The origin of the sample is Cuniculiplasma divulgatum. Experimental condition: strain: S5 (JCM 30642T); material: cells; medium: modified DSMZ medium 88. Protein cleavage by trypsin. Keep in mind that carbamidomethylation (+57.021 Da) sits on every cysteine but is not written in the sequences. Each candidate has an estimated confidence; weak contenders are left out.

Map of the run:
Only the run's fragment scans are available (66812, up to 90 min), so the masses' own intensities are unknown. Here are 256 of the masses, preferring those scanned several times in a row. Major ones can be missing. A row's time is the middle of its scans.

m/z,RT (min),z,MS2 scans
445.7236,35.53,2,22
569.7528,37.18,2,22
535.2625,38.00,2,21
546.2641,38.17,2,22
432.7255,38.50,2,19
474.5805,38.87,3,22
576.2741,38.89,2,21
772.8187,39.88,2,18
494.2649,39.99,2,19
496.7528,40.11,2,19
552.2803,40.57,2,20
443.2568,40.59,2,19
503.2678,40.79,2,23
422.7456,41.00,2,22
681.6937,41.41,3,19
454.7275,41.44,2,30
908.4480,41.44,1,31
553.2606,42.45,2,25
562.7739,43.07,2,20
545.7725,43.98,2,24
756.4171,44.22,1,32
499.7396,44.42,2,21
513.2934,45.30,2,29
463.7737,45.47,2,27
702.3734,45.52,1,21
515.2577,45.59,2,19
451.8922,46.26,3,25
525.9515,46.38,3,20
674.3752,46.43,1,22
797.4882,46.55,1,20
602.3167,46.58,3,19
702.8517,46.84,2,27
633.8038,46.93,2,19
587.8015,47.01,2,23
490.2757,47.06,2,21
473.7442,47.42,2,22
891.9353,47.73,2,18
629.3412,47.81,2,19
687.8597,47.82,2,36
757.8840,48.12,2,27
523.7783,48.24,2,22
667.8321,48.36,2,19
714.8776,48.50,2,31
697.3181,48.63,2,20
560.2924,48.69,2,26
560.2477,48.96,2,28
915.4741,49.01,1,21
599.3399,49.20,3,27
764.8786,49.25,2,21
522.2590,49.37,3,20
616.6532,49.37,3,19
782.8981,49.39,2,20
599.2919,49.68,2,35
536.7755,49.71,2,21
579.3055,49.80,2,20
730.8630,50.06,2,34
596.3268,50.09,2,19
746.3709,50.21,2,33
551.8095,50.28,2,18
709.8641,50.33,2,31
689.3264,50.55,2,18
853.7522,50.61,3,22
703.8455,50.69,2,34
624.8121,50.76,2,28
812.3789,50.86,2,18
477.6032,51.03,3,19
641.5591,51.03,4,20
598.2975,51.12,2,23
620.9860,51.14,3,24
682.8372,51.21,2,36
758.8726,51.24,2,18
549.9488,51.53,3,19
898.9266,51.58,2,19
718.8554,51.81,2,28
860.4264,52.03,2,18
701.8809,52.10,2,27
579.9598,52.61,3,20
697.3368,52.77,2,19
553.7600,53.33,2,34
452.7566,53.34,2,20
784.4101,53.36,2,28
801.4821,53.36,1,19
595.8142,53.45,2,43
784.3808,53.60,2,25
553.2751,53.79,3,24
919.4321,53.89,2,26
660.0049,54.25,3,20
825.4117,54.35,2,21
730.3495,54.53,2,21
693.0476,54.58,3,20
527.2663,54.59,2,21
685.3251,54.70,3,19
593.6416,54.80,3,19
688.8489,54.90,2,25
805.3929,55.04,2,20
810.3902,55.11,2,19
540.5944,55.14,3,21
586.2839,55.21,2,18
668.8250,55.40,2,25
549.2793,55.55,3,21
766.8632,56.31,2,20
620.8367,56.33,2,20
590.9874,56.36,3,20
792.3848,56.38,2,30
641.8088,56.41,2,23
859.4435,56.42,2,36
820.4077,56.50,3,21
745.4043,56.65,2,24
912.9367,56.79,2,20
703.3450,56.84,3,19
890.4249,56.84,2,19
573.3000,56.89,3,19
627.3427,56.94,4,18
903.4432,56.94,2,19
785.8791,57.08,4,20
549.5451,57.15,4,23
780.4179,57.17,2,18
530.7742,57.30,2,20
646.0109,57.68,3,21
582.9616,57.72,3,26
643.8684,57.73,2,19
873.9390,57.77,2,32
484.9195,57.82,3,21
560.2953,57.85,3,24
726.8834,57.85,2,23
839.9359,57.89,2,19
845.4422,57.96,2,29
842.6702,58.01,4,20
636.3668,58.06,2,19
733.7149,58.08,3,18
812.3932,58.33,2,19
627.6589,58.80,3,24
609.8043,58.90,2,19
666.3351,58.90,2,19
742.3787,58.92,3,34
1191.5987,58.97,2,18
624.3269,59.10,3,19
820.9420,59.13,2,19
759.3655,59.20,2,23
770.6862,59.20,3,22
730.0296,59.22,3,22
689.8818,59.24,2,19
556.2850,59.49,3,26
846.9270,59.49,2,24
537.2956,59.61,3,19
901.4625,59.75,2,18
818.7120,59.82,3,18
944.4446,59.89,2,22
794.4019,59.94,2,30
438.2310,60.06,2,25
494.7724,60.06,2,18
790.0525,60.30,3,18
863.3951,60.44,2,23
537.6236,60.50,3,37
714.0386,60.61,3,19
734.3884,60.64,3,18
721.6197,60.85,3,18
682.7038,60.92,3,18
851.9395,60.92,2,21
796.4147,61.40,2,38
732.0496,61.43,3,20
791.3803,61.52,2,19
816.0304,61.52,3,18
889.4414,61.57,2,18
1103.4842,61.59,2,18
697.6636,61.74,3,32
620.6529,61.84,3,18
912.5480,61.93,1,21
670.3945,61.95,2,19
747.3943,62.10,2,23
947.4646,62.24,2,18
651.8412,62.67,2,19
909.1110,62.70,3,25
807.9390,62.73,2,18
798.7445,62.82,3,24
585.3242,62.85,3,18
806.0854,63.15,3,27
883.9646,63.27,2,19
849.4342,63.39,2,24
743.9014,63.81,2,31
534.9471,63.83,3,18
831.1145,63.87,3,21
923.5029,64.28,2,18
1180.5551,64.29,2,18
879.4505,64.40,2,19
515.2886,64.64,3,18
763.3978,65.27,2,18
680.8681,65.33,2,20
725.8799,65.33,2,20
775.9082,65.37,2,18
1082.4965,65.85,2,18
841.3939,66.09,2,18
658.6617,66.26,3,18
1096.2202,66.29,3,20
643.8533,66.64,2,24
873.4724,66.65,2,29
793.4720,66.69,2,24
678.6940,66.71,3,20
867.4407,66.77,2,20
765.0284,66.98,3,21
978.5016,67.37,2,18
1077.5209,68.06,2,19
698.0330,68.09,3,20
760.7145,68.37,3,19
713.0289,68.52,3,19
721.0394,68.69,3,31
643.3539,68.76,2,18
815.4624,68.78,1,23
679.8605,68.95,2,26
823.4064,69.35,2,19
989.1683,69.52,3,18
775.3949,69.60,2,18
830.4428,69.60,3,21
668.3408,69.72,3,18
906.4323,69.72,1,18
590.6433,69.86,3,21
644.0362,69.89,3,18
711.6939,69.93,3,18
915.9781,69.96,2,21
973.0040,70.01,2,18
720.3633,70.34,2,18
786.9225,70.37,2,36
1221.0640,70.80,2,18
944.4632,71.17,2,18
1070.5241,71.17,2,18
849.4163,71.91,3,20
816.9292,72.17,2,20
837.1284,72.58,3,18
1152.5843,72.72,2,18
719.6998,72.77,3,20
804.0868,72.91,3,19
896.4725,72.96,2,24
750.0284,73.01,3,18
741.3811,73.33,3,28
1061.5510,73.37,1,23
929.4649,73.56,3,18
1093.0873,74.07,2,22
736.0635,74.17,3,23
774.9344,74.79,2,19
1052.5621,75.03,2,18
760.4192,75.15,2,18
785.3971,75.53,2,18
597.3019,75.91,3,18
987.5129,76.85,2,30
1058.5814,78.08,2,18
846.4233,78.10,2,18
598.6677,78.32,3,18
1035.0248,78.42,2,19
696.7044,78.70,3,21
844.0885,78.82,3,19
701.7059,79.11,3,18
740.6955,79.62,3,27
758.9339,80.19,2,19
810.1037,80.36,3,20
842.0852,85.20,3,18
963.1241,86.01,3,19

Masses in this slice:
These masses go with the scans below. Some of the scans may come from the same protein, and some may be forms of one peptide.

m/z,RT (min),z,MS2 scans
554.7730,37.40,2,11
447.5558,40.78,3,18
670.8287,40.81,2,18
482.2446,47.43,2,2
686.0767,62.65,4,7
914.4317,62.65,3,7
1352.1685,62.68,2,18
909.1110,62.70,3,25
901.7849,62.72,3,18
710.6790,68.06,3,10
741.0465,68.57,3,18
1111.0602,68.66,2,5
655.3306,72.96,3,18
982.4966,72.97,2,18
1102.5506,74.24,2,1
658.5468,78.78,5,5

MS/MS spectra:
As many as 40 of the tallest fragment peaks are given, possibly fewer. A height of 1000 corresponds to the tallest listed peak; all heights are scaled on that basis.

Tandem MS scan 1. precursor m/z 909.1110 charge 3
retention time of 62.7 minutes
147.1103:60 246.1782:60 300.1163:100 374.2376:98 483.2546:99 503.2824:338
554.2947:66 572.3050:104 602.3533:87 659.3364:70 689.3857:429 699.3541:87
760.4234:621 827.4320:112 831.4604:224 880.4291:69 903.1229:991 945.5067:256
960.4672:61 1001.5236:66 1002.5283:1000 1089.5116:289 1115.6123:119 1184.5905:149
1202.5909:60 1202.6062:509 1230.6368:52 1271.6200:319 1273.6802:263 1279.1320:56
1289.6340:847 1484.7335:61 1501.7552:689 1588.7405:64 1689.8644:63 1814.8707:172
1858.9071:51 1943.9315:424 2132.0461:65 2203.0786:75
Rank 1: ATGASIASSVDELSPSDLGNAASVEQVK plus a sodium ion in place of a proton (+21.982 Da), site not determined, 90%
Assignments: y1 147.1103 | y2 246.1782 | y3 374.2376 | b6-H2O 483.2546 | y4 503.2824 | b7-H2O 554.2947 | b7 572.3050 | y5 602.3533 | b8 659.3364 | y6 689.3857 | y7 760.4234 | b10-H2O 827.4320 | y8 831.4604 | prec-H2O+++ 903.1229 | y9 945.5067 | b11 960.4672 | y10 1002.5283 | b12 1089.5116 | y11 1115.6123 | b13-H2O 1184.5905 | b13 1202.5909 | b14-H2O 1271.6200 | b14 1289.6340

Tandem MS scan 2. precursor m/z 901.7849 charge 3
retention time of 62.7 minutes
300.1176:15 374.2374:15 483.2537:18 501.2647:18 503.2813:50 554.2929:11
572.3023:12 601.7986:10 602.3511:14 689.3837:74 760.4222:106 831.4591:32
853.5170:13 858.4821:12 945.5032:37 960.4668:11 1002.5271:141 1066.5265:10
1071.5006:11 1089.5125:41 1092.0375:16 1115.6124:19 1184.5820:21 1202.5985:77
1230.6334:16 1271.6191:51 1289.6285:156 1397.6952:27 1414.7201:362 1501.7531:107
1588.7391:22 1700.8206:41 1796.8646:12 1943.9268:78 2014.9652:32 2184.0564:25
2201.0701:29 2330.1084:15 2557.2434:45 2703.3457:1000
Compared with scan 1, this peptide measures about 21.98 Da lighter. Shared peaks include scan 1's y4, y5, y6, y7, y8, y9, y10 and y11.
Rank 1: ATGASIASSVDELSPSDLGNAASVEQVK, 99%
Assignments: int PSD 300.1176 | y3 374.2374 | b6-H2O 483.2537 | b6 501.2647 | y4 503.2813 | b7-H2O 554.2929 | b7 572.3023 | y5 602.3511 | y6 689.3837 | y7 760.4222 | y8 831.4591 | y9 945.5032 | b11 960.4668 | y10 1002.5271 | y21++ 1066.5265 | b12-H2O 1071.5006 | b12 1089.5125 | y11 1115.6124 | b13-H2O 1184.5820 | b13 1202.5985 | y12 1230.6334 | b14-H2O 1271.6191 | b14 1289.6285 | y14-NH3 1397.6952 | y14 1414.7201 | y15 1501.7531 | b17 1588.7391 | b21 1943.9268 | b22 2014.9652 | b24-NH3 2184.0564 | b24 2201.0701 | b25 2330.1084 | b27 2557.2434 | prec 2703.3457

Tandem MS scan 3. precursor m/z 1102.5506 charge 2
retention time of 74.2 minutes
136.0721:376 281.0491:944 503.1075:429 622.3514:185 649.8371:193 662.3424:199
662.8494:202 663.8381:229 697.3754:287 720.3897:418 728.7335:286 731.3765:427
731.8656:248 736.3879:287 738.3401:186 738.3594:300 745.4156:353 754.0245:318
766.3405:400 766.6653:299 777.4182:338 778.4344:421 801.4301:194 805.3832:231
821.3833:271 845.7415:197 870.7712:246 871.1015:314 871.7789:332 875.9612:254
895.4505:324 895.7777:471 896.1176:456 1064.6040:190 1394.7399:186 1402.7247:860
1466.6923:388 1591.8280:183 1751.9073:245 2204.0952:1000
Rank 1: [-17.0265]-QGGDIDDTELIYGIIVDKEK, 60%
Assignments: y15++ 875.9612 | y9 1064.6040 | prec 2204.0952

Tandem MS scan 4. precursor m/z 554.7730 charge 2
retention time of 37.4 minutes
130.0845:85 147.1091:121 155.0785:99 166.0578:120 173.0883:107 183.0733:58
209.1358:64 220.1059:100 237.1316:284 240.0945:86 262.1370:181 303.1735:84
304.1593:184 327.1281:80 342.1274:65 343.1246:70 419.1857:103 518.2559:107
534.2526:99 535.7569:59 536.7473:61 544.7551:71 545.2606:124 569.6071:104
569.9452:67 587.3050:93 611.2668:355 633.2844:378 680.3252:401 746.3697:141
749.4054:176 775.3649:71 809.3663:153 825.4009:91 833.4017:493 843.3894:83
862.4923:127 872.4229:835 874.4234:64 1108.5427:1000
Rank 1: VHPGMPDEVK, 90%
Assignments: y1-NH3 130.0845 | a2 209.1358 | b2 237.1316 | int PDE 342.1274 | y5 587.3050 | y7 775.3649 | y8 872.4229 | prec 1108.5427

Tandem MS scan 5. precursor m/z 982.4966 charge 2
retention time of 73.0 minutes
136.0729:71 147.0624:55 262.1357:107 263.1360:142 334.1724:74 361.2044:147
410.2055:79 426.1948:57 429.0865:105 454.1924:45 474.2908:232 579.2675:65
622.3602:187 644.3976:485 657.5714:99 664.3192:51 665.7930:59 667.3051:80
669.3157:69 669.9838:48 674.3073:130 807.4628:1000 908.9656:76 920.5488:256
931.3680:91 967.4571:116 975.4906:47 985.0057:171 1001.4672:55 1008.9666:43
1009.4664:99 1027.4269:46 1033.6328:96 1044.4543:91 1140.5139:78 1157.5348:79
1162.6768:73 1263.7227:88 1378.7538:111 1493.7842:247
Rank 1: QGGDIDDTELIYGIIVDK, 99%
Assignments: y3 361.2044 | b5-NH3 454.1924 | y4 474.2908 | y6 644.3976 | y7 807.4628 | y8 920.5488 | b9 931.3680 | b10-NH3 1027.4269 | y9 1033.6328 | b10 1044.4543 | b11-NH3 1140.5139 | b11 1157.5348 | y10 1162.6768 | y11 1263.7227 | y12 1378.7538 | y13 1493.7842

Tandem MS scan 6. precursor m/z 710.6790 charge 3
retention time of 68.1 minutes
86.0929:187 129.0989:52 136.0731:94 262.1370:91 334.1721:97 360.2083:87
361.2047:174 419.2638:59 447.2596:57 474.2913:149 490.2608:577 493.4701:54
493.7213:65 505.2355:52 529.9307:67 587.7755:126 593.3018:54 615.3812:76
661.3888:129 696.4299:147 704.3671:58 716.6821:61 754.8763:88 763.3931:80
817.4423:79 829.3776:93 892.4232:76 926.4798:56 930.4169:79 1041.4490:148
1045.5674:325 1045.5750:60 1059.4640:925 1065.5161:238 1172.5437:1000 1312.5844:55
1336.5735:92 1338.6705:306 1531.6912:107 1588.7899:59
Rank 1: not identified

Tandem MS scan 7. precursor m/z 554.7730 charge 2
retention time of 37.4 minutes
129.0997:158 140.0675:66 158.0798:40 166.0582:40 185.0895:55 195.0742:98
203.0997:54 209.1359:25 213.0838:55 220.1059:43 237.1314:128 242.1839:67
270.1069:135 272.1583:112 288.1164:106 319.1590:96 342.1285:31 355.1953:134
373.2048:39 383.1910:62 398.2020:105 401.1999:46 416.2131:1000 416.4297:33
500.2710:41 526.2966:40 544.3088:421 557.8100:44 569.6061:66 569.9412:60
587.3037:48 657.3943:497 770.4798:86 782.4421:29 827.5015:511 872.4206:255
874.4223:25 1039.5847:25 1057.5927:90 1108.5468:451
Same precursor as scan 4 and at about the same time. Shared peaks include that scan's b2, y5 and y8.
Rank 1: VHPGMPDEVK, 60%
Assignments: a2 209.1359 | b2 237.1314 | b4-H2O 373.2048 | y5 587.3037 | y8 872.4206 | prec 1108.5468

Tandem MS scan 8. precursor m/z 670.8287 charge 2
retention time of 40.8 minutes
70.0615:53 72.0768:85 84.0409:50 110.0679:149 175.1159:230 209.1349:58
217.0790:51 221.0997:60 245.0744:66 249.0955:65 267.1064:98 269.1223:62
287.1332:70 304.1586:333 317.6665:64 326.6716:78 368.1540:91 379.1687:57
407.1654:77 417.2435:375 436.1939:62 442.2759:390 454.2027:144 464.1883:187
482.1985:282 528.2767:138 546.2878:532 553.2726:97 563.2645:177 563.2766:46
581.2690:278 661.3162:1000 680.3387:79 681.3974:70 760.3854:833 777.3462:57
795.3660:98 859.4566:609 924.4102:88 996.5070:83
Rank 1: GGTEHVVDEIER, 99%
Assignments: y1 175.1159 | int EH 267.1064 | y2-NH3 287.1332 | y2 304.1586 | int TEH 368.1540 | y3 417.2435 | a5 454.2027 | b5-H2O 464.1883 | b5 482.1985 | y4-H2O 528.2767 | y4 546.2878 | a6 553.2726 | b6-H2O 563.2645 | y9++ 563.2766 | b6 581.2690 | y5 661.3162 | b7 680.3387 | y6 760.3854 | b8-H2O 777.3462 | b8 795.3660 | y7 859.4566 | b9 924.4102 | y8 996.5070

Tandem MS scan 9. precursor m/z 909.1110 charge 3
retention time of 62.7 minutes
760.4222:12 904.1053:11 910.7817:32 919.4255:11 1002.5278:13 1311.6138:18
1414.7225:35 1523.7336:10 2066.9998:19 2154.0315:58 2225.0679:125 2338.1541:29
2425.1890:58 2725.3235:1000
Rank 1: ATGASIASSVDELSPSDLGNAASVEQVK and a sodium ion in place of a proton (+21.982 Da), position not fixed by the fragments, 40%
Assignments: y7 760.4222 | y10 1002.5278 | b14 1311.6138 | y14 1414.7225 | y20 2066.9998 | y21 2154.0315 | y22 2225.0679 | y23 2338.1541 | y24 2425.1890 | prec 2725.3235

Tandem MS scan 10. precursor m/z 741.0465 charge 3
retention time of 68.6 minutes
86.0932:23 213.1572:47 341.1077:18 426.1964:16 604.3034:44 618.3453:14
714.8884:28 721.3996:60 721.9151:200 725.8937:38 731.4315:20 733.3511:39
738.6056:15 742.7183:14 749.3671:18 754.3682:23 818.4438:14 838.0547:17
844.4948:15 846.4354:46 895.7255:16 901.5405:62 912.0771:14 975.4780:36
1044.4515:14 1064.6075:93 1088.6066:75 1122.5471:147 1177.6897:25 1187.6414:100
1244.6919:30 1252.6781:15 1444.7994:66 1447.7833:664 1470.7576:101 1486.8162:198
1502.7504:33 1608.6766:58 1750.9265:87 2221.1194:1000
Against scan 5, the neutral mass is about 257.14 Da heavier. Recurring here: scan 5's b10. Shifted by that mass: that scan's y3 to 618.3453 (y5 here), y4 to 731.4315 (y6 here), y6 to 901.5405 (y8 here), y7 to 1064.6075 (y9 here), y8 to 1177.6897 (y10 here).
Rank 1: QGGDIDDTELIYGIIVDKEK, 90%
Assignments: b4-NH3 341.1077 | y5 618.3453 | y6 731.4315 | y14++ 818.4438 | y8 901.5405 | b10 1044.4515 | y9 1064.6075 | y10 1177.6897 | y15 1750.9265 | prec 2221.1194

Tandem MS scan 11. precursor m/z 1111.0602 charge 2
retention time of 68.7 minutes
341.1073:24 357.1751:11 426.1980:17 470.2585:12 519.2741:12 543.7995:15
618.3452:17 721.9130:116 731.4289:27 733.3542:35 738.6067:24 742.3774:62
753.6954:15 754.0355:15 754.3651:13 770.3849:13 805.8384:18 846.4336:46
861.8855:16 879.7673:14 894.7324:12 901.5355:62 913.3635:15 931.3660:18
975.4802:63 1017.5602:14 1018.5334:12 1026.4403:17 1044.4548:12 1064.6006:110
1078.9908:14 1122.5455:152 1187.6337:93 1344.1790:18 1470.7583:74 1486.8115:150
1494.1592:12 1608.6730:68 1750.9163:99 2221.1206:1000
The same neutral mass as scan 10, at another charge and at about the same time. Shared peaks include that scan's b10, y5, y6, y8, y9 and y15.
Rank 1: QGGDIDDTELIYGIIVDKEK, 90%
Assignments: b4-NH3 341.1073 | y4 519.2741 | y5 618.3452 | y6 731.4289 | y8 901.5355 | b9-H2O 913.3635 | b9 931.3660 | y18++ 1018.5334 | b10-H2O 1026.4403 | b10 1044.4548 | y9 1064.6006 | y15 1750.9163 | prec 2221.1206

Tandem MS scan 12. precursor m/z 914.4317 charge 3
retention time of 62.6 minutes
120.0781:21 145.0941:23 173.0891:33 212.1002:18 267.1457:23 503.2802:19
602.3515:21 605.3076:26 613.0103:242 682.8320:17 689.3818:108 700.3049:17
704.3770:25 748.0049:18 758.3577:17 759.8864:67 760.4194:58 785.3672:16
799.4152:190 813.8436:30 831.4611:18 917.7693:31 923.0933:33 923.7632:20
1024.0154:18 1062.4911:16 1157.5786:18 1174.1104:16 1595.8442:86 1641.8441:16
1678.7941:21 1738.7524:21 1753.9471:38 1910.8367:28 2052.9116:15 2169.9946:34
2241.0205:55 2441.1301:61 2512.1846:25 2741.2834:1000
Rank 1: ATGASIASSVDELSPSDLGNAASVEQVK + a potassium ion in place of a proton (+37.956 Da) (site open), 40%
Assignments: b2 173.0891 | b3-H2O 212.1002 | y4 503.2802 | y5 602.3515 | y6 689.3818 | y7 760.4194 | y8 831.4611 | b20 1910.8367 | b22 2052.9116 | y21 2169.9946 | y22 2241.0205 | y24 2441.1301 | y25 2512.1846 | prec 2741.2834

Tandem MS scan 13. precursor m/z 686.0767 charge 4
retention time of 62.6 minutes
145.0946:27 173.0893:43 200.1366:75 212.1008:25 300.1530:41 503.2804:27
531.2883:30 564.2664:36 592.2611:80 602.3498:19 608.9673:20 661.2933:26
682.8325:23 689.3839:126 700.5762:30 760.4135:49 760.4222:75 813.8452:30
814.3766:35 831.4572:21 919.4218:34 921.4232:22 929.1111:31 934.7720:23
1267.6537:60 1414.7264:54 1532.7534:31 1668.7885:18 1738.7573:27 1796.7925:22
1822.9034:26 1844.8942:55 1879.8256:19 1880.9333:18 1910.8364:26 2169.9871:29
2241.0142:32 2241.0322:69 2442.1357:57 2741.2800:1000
Rank 1: ATGASIASSVDELSPSDLGNAASVEQVK + a potassium ion in place of a proton (+37.956 Da) (site open), 40%
Assignments: a2 145.0946 | b2 173.0893 | b3-H2O 212.1008 | y4 503.2804 | y5 602.3498 | y6 689.3839 | y7 760.4222 | y8 831.4572 | b19 1796.7925 | y18-NH3 1879.8256 | b20 1910.8364 | y21 2169.9871 | y22 2241.0322 | prec 2741.2800

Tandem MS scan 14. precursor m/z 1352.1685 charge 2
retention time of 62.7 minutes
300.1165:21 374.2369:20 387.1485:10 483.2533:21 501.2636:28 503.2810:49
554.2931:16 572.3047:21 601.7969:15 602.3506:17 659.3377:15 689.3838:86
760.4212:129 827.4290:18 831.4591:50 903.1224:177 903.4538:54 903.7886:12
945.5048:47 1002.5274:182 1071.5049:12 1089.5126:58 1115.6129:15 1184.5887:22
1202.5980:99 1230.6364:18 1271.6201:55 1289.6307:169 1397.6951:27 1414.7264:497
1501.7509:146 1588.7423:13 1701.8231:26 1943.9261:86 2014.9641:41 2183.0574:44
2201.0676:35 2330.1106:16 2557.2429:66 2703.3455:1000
Same neutral mass as scan 2, in a different charge state and at about the same time. Shared peaks include that scan's y7, y8, y9, y10, y11, y12, y14 and y15.
Rank 1: ATGASIASSVDELSPSDLGNAASVEQVK, 99%
Assignments: y3 374.2369 | b6-H2O 483.2533 | b6 501.2636 | y4 503.2810 | b7-H2O 554.2931 | b7 572.3047 | y5 602.3506 | b8 659.3377 | y6 689.3838 | y7 760.4212 | b10-H2O 827.4290 | y8 831.4591 | y9 945.5048 | y10 1002.5274 | b12-H2O 1071.5049 | b12 1089.5126 | y11 1115.6129 | b13-H2O 1184.5887 | b13 1202.5980 | y12 1230.6364 | b14-H2O 1271.6201 | b14 1289.6307 | y14-NH3 1397.6951 | y14 1414.7264 | y15 1501.7509 | b17 1588.7423 | b18 1701.8231 | b21 1943.9261 | b22 2014.9641 | b24-H2O 2183.0574 | b24 2201.0676 | b25 2330.1106 | b27 2557.2429 | prec 2703.3455

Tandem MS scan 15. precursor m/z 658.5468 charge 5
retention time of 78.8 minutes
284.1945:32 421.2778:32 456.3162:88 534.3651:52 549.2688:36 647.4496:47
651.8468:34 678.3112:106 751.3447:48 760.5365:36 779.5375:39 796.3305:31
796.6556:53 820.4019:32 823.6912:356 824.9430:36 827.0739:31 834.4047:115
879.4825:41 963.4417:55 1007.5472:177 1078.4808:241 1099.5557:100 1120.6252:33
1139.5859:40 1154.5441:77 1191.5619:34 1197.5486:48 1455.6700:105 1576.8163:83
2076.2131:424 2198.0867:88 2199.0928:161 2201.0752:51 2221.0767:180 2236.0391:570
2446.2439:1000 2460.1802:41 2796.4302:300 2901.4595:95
Rank 1: none found

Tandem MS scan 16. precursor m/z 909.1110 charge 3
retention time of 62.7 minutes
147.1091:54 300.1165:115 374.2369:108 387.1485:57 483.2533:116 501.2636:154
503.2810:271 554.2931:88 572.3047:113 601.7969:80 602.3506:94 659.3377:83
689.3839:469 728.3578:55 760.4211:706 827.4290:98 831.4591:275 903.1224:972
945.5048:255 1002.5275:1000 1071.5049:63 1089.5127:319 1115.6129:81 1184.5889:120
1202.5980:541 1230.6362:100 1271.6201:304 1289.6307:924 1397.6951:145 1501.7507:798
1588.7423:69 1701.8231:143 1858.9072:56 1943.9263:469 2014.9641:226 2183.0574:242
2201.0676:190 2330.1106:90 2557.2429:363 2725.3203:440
Rank 1: unknown

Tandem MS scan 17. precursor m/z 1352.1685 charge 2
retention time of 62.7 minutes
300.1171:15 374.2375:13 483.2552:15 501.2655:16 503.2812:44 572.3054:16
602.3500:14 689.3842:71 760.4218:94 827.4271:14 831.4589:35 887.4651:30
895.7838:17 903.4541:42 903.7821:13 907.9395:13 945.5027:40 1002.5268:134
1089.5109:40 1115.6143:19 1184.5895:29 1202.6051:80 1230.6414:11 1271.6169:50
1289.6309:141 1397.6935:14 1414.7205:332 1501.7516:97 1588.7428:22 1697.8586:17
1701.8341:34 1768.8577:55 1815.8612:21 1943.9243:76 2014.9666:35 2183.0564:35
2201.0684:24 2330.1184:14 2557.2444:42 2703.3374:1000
The same precursor as scan 14 and at about the same time. The peaks in common include scan 14's y7, y8, y9, y10, y11, y12, y14 and y15.
Rank 1: ATGASIASSVDELSPSDLGNAASVEQVK, 99%
Assignments: y3 374.2375 | b6-H2O 483.2552 | b6 501.2655 | y4 503.2812 | b7 572.3054 | y5 602.3500 | y6 689.3842 | y7 760.4218 | b10-H2O 827.4271 | y8 831.4589 | y9 945.5027 | y10 1002.5268 | b12 1089.5109 | y11 1115.6143 | b13-H2O 1184.5895 | b13 1202.6051 | y12 1230.6414 | b14-H2O 1271.6169 | b14 1289.6309 | y14-NH3 1397.6935 | y14 1414.7205 | y15 1501.7516 | b17 1588.7428 | b18 1701.8341 | b21 1943.9243 | b22 2014.9666 | b24-H2O 2183.0564 | b24 2201.0684 | b25 2330.1184 | b27 2557.2444 | prec 2703.3374

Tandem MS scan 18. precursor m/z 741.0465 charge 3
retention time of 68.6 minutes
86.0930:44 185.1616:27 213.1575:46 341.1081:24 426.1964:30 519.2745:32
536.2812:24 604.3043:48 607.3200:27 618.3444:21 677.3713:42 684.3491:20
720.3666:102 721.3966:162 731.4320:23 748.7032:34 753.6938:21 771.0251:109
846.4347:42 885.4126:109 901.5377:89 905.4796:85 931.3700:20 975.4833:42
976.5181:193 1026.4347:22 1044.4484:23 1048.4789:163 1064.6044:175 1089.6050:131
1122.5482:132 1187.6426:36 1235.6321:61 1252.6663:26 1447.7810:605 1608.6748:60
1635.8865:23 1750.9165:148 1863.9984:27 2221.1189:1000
The same precursor as scan 10 and at about the same time. Recurring here: scan 10's b10, y5, y6, y8, y9 and y15.
Rank 1: QGGDIDDTELIYGIIVDKEK, 99%
Assignments: b4-NH3 341.1081 | y4 519.2745 | y5 618.3444 | y6 731.4320 | y8 901.5377 | b9 931.3700 | b10-H2O 1026.4347 | b10 1044.4484 | y9 1064.6044 | y14 1635.8865 | y15 1750.9165 | y16 1863.9984 | prec 2221.1189

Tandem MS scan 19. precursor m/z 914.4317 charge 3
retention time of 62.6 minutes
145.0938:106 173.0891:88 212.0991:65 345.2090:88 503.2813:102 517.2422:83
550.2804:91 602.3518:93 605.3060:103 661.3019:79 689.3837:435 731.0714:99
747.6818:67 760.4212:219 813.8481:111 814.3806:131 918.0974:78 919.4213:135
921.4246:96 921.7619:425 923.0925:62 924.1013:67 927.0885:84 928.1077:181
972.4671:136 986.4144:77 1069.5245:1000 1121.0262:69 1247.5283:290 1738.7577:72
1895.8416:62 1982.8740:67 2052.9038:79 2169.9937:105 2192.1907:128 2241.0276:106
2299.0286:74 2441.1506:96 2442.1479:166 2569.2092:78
Rank 1: ATGASIASSVDELSPSDLGNAASVEQVK, carrying a potassium ion in place of a proton (+37.956 Da) at an undetermined site, 40%
Assignments: y4 503.2813 | y5 602.3518 | y6 689.3837 | y7 760.4212 | y22++ 1121.0262 | b22 2052.9038 | y21 2169.9937 | y22 2241.0276 | y24 2441.1506 | y24 isotope 2442.1479 | y26 2569.2092

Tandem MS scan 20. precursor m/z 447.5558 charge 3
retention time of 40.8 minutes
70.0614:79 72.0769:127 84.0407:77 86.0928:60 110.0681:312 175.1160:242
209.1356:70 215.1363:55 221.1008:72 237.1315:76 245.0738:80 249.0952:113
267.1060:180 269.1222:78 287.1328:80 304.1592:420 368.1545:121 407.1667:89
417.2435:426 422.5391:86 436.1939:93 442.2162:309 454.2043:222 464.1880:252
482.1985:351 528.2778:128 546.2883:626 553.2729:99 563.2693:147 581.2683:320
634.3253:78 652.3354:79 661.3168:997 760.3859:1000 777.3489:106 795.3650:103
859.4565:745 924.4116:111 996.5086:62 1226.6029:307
Same neutral mass as scan 8, at another charge and at about the same time. Recurring here: that scan's y1, y2, y3, y4, y5, y6, y7 and y8.
Rank 1: GGTEHVVDEIER, 90%
Assignments: y1 175.1160 | y2-NH3 287.1328 | y2 304.1592 | int TEH 368.1545 | y3 417.2435 | a5 454.2043 | b5-H2O 464.1880 | b5 482.1985 | y4-H2O 528.2778 | y4 546.2883 | a6 553.2729 | b6 581.2683 | y5 661.3168 | y6 760.3859 | b8-H2O 777.3489 | b8 795.3650 | y7 859.4565 | b9 924.4116 | y8 996.5086 | y10 1226.6029

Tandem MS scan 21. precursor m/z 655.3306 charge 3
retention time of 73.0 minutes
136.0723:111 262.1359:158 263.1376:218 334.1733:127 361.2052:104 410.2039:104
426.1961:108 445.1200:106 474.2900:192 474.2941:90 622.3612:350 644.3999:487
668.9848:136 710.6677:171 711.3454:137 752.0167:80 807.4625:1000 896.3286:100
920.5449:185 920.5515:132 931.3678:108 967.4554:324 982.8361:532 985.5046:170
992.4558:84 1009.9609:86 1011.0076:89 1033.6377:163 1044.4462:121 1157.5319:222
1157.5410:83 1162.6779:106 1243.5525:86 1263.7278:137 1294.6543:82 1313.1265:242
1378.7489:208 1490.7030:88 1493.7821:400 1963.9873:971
Same neutral mass as scan 5, at another charge and at about the same time. The peaks in common include scan 5's y6, y7, y8, y9, y10, y11, y12 and y13.
Rank 1: QGGDIDDTELIYGIIVDK, 99%
Assignments: y2 262.1359 | y3 361.2052 | y4 474.2941 | y6 644.3999 | y7 807.4625 | y8 920.5449 | b9 931.3678 | y9 1033.6377 | b10 1044.4462 | b11 1157.5319 | y10 1162.6779 | y11 1263.7278 | y12 1378.7489 | b14 1490.7030 | y13 1493.7821 | prec 1963.9873

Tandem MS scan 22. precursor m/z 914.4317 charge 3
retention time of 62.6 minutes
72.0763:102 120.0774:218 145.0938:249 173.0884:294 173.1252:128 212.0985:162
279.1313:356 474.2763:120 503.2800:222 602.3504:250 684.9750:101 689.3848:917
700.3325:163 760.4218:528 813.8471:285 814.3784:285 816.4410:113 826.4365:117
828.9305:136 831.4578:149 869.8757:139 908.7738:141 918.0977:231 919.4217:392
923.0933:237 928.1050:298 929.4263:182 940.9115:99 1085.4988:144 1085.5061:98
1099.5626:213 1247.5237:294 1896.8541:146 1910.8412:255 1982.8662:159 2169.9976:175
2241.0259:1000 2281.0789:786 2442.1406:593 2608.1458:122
Rank 1: ATGASIASSVDELSPSDLGNAASVEQVK, carrying a calcium ion in place of two protons (+37.947 Da) at an undetermined site, 40%
Assignments: y4 503.2800 | y5 602.3504 | y6 689.3848 | y7 760.4218 | y8 831.4578 | y21++ 1085.4988 | y18 1896.8541 | b20 1910.8412 | y21 2169.9976 | y22 2241.0259

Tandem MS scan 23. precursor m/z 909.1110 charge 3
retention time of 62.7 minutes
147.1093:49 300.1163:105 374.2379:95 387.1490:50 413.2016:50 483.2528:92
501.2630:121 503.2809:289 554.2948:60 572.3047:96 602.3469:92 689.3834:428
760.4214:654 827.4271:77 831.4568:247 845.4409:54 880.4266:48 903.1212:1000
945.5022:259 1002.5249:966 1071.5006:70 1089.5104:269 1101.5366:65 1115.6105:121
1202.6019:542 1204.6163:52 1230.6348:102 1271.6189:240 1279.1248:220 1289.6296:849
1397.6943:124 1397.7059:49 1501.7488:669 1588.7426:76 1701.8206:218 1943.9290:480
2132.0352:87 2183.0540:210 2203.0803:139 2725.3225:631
The same precursor as scan 1 and at about the same time. The peaks in common include scan 1's y4, y5, y6, y7, y8, y9, y10 and y11.
Rank 1: ATGASIASSVDELSPSDLGNAASVEQVK and a sodium ion in place of a proton (+21.982 Da), position not fixed by the fragments, 90%
Assignments: y3 374.2379 | b6-H2O 483.2528 | b6 501.2630 | y4 503.2809 | b7-H2O 554.2948 | b7 572.3047 | y5 602.3469 | y6 689.3834 | y7 760.4214 | b10-H2O 827.4271 | y8 831.4568 | b10 845.4409 | prec-H2O+++ 903.1212 | y9 945.5022 | y10 1002.5249 | b12-H2O 1071.5006 | b12 1089.5104 | y11 1115.6105 | b13 1202.6019 | b14-H2O 1271.6189 | b14 1289.6296 | prec 2725.3225

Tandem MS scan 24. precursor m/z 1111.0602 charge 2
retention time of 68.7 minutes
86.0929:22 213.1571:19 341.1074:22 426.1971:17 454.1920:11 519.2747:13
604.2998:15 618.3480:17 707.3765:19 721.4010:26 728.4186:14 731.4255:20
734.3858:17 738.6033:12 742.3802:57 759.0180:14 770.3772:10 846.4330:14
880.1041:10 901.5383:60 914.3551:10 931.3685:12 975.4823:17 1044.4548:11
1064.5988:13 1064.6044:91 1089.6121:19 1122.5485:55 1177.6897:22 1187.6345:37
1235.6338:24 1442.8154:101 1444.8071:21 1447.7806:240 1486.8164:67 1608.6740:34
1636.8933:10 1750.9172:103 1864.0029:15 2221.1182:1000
The same precursor as scan 11 and at about the same time. Shared peaks include scan 11's b9, b10, y4, y5, y6, y8, y9 and y15.
Rank 1: QGGDIDDTELIYGIIVDKEK, 90%
Assignments: b4-NH3 341.1074 | b5-NH3 454.1920 | y4 519.2747 | y5 618.3480 | y6 731.4255 | y8 901.5383 | b9 931.3685 | b10 1044.4548 | y9 1064.5988 | y10 1177.6897 | y15 1750.9172 | y16 1864.0029 | prec 2221.1182

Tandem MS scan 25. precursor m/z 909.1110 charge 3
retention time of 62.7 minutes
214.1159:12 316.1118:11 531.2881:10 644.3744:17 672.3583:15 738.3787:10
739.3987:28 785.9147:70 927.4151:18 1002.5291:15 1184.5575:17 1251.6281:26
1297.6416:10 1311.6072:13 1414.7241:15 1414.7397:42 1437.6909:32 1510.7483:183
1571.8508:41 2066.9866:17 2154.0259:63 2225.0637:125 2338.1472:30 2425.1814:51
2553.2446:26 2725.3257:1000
Rank 1: ATGASIASSVDELSPSDLGNAASVEQVK with a sodium ion in place of a proton (+21.982 Da) (unlocalised), 40%
Assignments: y6-NH3 672.3583 | y10 1002.5291 | b14 1311.6072 | y14 1414.7241 | y20 2066.9866 | y21 2154.0259 | y22 2225.0637 | y23 2338.1472 | y24 2425.1814 | y26 2553.2446 | prec 2725.3257

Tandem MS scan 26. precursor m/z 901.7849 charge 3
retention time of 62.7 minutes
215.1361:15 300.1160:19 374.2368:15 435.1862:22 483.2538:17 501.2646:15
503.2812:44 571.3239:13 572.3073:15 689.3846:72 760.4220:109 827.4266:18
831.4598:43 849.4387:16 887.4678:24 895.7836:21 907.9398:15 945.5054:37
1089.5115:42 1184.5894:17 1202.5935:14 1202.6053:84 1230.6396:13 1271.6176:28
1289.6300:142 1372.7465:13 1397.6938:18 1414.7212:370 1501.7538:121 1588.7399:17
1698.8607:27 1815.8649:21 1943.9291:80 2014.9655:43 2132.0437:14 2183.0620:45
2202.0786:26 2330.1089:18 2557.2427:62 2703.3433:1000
Same precursor as scan 2 and at about the same time. Recurring here: scan 2's y4, y6, y7, y8, y9, y12, y14 and y15.
Rank 1: ATGASIASSVDELSPSDLGNAASVEQVK, 99%
Assignments: y3 374.2368 | b6-H2O 483.2538 | b6 501.2646 | y4 503.2812 | b7 572.3073 | y6 689.3846 | y7 760.4220 | b10-H2O 827.4266 | y8 831.4598 | prec-H2O+++ 895.7836 | y9 945.5054 | b12 1089.5115 | b13-H2O 1184.5894 | b13 1202.5935 | y12 1230.6396 | b14-H2O 1271.6176 | b14 1289.6300 | y14-NH3 1397.6938 | y14 1414.7212 | y15 1501.7538 | b17 1588.7399 | b21 1943.9291 | b22 2014.9655 | y21 2132.0437 | b24-H2O 2183.0620 | b25 2330.1089 | b27 2557.2427 | prec 2703.3433

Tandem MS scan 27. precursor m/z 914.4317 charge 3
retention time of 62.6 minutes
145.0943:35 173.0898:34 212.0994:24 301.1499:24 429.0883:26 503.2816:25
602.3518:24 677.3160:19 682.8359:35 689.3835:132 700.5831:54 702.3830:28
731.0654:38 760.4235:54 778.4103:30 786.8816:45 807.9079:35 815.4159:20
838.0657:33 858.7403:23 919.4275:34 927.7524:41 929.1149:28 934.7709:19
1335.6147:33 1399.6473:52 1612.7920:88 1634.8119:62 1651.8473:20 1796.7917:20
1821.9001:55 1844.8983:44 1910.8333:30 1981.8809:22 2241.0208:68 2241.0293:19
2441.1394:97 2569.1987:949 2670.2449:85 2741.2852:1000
Rank 1: ATGASIASSVDELSPSDLGNAASVEQVK with a potassium ion in place of a proton (+37.956 Da) (unlocalised), 40%
Assignments: a2 145.0943 | b2 173.0898 | b3-H2O 212.0994 | b4 301.1499 | y4 503.2816 | y5 602.3518 | y6 689.3835 | y7 760.4235 | y16++ 807.9079 | y25+++ 838.0657 | y27++ 1335.6147 | b19 1796.7917 | b20 1910.8333 | b21 1981.8809 | y22 2241.0293 | y24 2441.1394 | y26 2569.1987 | y27 2670.2449 | prec 2741.2852

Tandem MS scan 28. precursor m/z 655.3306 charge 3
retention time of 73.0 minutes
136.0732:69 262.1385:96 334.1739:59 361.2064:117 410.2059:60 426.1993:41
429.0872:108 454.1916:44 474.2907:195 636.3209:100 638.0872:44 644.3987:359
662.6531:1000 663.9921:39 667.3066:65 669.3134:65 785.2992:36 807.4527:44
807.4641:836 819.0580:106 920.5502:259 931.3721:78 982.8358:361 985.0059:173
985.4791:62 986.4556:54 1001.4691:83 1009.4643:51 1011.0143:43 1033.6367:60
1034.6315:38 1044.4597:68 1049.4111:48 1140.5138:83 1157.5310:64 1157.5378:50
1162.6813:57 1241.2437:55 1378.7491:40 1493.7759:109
The same precursor as scan 21 and at about the same time. Recurring here: scan 21's y4, y6, y7, y8, y9, y10, y12 and y13.
Rank 1: QGGDIDDTELIYGIIVDK, 99%
Assignments: Y immonium 136.0732 | y2 262.1385 | int IYG 334.1739 | y3 361.2064 | b5-NH3 454.1916 | y4 474.2907 | y6 644.3987 | b8-NH3 785.2992 | y7 807.4641 | y8 920.5502 | b9 931.3721 | y9 1033.6367 | y9 isotope 1034.6315 | b10 1044.4597 | b11-NH3 1140.5138 | b11 1157.5310 | y10 1162.6813 | y12 1378.7491 | y13 1493.7759

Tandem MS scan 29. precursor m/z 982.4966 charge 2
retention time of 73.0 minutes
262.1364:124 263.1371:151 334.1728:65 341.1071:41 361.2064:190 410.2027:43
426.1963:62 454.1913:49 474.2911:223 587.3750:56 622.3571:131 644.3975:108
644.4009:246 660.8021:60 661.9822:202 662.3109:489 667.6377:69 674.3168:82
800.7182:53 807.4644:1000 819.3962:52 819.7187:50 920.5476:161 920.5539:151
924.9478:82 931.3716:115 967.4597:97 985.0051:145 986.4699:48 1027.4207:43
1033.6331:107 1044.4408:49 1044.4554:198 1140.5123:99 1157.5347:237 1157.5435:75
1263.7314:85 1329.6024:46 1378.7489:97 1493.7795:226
The same precursor as scan 5 and at about the same time. Shared peaks include scan 5's y4, y6, y7, y8, y9, y11, y12 and y13.
Rank 1: QGGDIDDTELIYGIIVDK, 99%
Assignments: y2 262.1364 | b4-NH3 341.1071 | y3 361.2064 | b5-NH3 454.1913 | y4 474.2911 | y5 587.3750 | y6 644.3975 | y7 807.4644 | y8 920.5476 | b9 931.3716 | b10-NH3 1027.4207 | y9 1033.6331 | b10 1044.4408 | b11-NH3 1140.5123 | b11 1157.5347 | y11 1263.7314 | y12 1378.7489 | y13 1493.7795

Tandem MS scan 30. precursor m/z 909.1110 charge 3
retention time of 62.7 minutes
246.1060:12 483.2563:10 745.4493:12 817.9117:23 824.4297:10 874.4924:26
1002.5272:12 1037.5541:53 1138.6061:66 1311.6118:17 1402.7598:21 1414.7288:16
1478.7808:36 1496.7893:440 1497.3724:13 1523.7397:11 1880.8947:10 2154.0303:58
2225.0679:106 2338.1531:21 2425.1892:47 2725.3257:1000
Rank 1: ATGASIASSVDELSPSDLGNAASVEQVK with a sodium ion in place of a proton (+21.982 Da) (unlocalised), 40%
Assignments: b6-H2O 483.2563 | y10 1002.5272 | b14 1311.6118 | y14 1414.7288 | y18 1880.8947 | y21 2154.0303 | y22 2225.0679 | y23 2338.1531 | y24 2425.1892 | prec 2725.3257

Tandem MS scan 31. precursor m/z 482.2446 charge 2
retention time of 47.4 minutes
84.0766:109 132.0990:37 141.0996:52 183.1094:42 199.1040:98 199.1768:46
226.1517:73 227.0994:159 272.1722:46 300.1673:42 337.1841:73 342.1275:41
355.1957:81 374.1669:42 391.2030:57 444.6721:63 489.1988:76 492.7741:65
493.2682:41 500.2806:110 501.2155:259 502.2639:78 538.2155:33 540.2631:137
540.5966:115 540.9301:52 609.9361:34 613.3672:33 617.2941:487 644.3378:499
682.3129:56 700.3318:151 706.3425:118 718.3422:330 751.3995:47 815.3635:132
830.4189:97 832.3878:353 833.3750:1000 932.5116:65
Rank 1: KPEFDTNL, 98%
Assignments: b2 226.1517 | b3-H2O 337.1841 | b3 355.1957 | int PEFD 489.1988 | b4 502.2639 | b5 617.2941 | b6-H2O 700.3318 | b6 718.3422 | b7-NH3 815.3635 | b7 832.3878

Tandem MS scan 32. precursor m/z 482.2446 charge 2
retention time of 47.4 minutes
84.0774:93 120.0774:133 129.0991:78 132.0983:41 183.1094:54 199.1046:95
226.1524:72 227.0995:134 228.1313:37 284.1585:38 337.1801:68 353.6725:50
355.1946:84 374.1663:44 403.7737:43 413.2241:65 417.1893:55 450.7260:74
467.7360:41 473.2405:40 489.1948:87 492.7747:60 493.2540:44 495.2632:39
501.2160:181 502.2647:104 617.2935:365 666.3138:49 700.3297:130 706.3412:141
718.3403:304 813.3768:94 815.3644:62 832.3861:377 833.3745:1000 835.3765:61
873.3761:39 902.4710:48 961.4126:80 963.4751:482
The same precursor as scan 31 and at about the same time. The peaks in common include that scan's b2, b3, b4, b5, b6 and b7.
Rank 1: KPEFDTNL, 99%
Assignments: b2 226.1524 | y2-H2O 228.1313 | b3 355.1946 | prec-H2O++ 473.2405 | int PEFD 489.1948 | b4 502.2647 | b5 617.2935 | b6-H2O 700.3297 | b6 718.3403 | b7-NH3 815.3644 | b7 832.3861 | y7 835.3765 | prec 963.4751

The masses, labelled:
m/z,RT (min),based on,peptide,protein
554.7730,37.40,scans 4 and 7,VHPGMPDEVK,Thermosome subunit beta (A0A1N5T5J7)
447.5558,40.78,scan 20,GGTEHVVDEIER,Thermosome subunit beta (A0A1N5T5J7)
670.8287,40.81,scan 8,GGTEHVVDEIER,Thermosome subunit beta (A0A1N5T5J7)
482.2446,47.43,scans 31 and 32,KPEFDTNL,Thermosome subunit beta (A0A1N5T5J7)
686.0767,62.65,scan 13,ATGASIASSVDELSPSDLGNAASVEQVK with a potassium ion in place of a proton (+37.956 Da) (unlocalised) (only a guess),"Thermosome subunit beta (A0A1N5T5J7), if the peptide is right"
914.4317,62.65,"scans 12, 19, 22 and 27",ATGASIASSVDELSPSDLGNAASVEQVK + a calcium ion in place of two protons (+37.947 Da) (site open) (only a guess),"Thermosome subunit beta (A0A1N5T5J7), if the peptide is right"
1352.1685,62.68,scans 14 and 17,ATGASIASSVDELSPSDLGNAASVEQVK,Thermosome subunit beta (A0A1N5T5J7)
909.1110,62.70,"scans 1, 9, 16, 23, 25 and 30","ATGASIASSVDELSPSDLGNAASVEQVK and a sodium ion in place of a proton (+21.982 Da), position not fixed by the fragments",Thermosome subunit beta (A0A1N5T5J7)
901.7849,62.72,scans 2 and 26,ATGASIASSVDELSPSDLGNAASVEQVK,Thermosome subunit beta (A0A1N5T5J7)
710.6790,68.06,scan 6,unassigned,-
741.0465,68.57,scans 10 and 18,QGGDIDDTELIYGIIVDKEK,Thermosome subunit beta (A0A1N5T5J7)
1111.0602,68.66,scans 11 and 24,QGGDIDDTELIYGIIVDKEK,Thermosome subunit beta (A0A1N5T5J7)
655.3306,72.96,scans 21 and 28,QGGDIDDTELIYGIIVDK,Thermosome subunit beta (A0A1N5T5J7)
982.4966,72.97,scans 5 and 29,QGGDIDDTELIYGIIVDK,Thermosome subunit beta (A0A1N5T5J7)
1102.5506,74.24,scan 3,[-17.0265]-QGGDIDDTELIYGIIVDKEK (uncertain),"Thermosome subunit beta (A0A1N5T5J7), if the peptide is right"
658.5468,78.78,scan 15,unassigned,-

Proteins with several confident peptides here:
- Scans 1, 2, 4, 5, 8, 10, 11, 14, 17, 18, 20, 21, 23, 24, 26, 28, 29, 31 and 32: 6 peptides of Thermosome subunit beta (CSP5_0468, A0A1N5T5J7). These scans cover residues 204-233, 248-255, 325-352 and 376-387 of its 542 residues. Scans 3, 7, 9, 12, 13, 19, 22, 25, 27 and 30 may belong here too.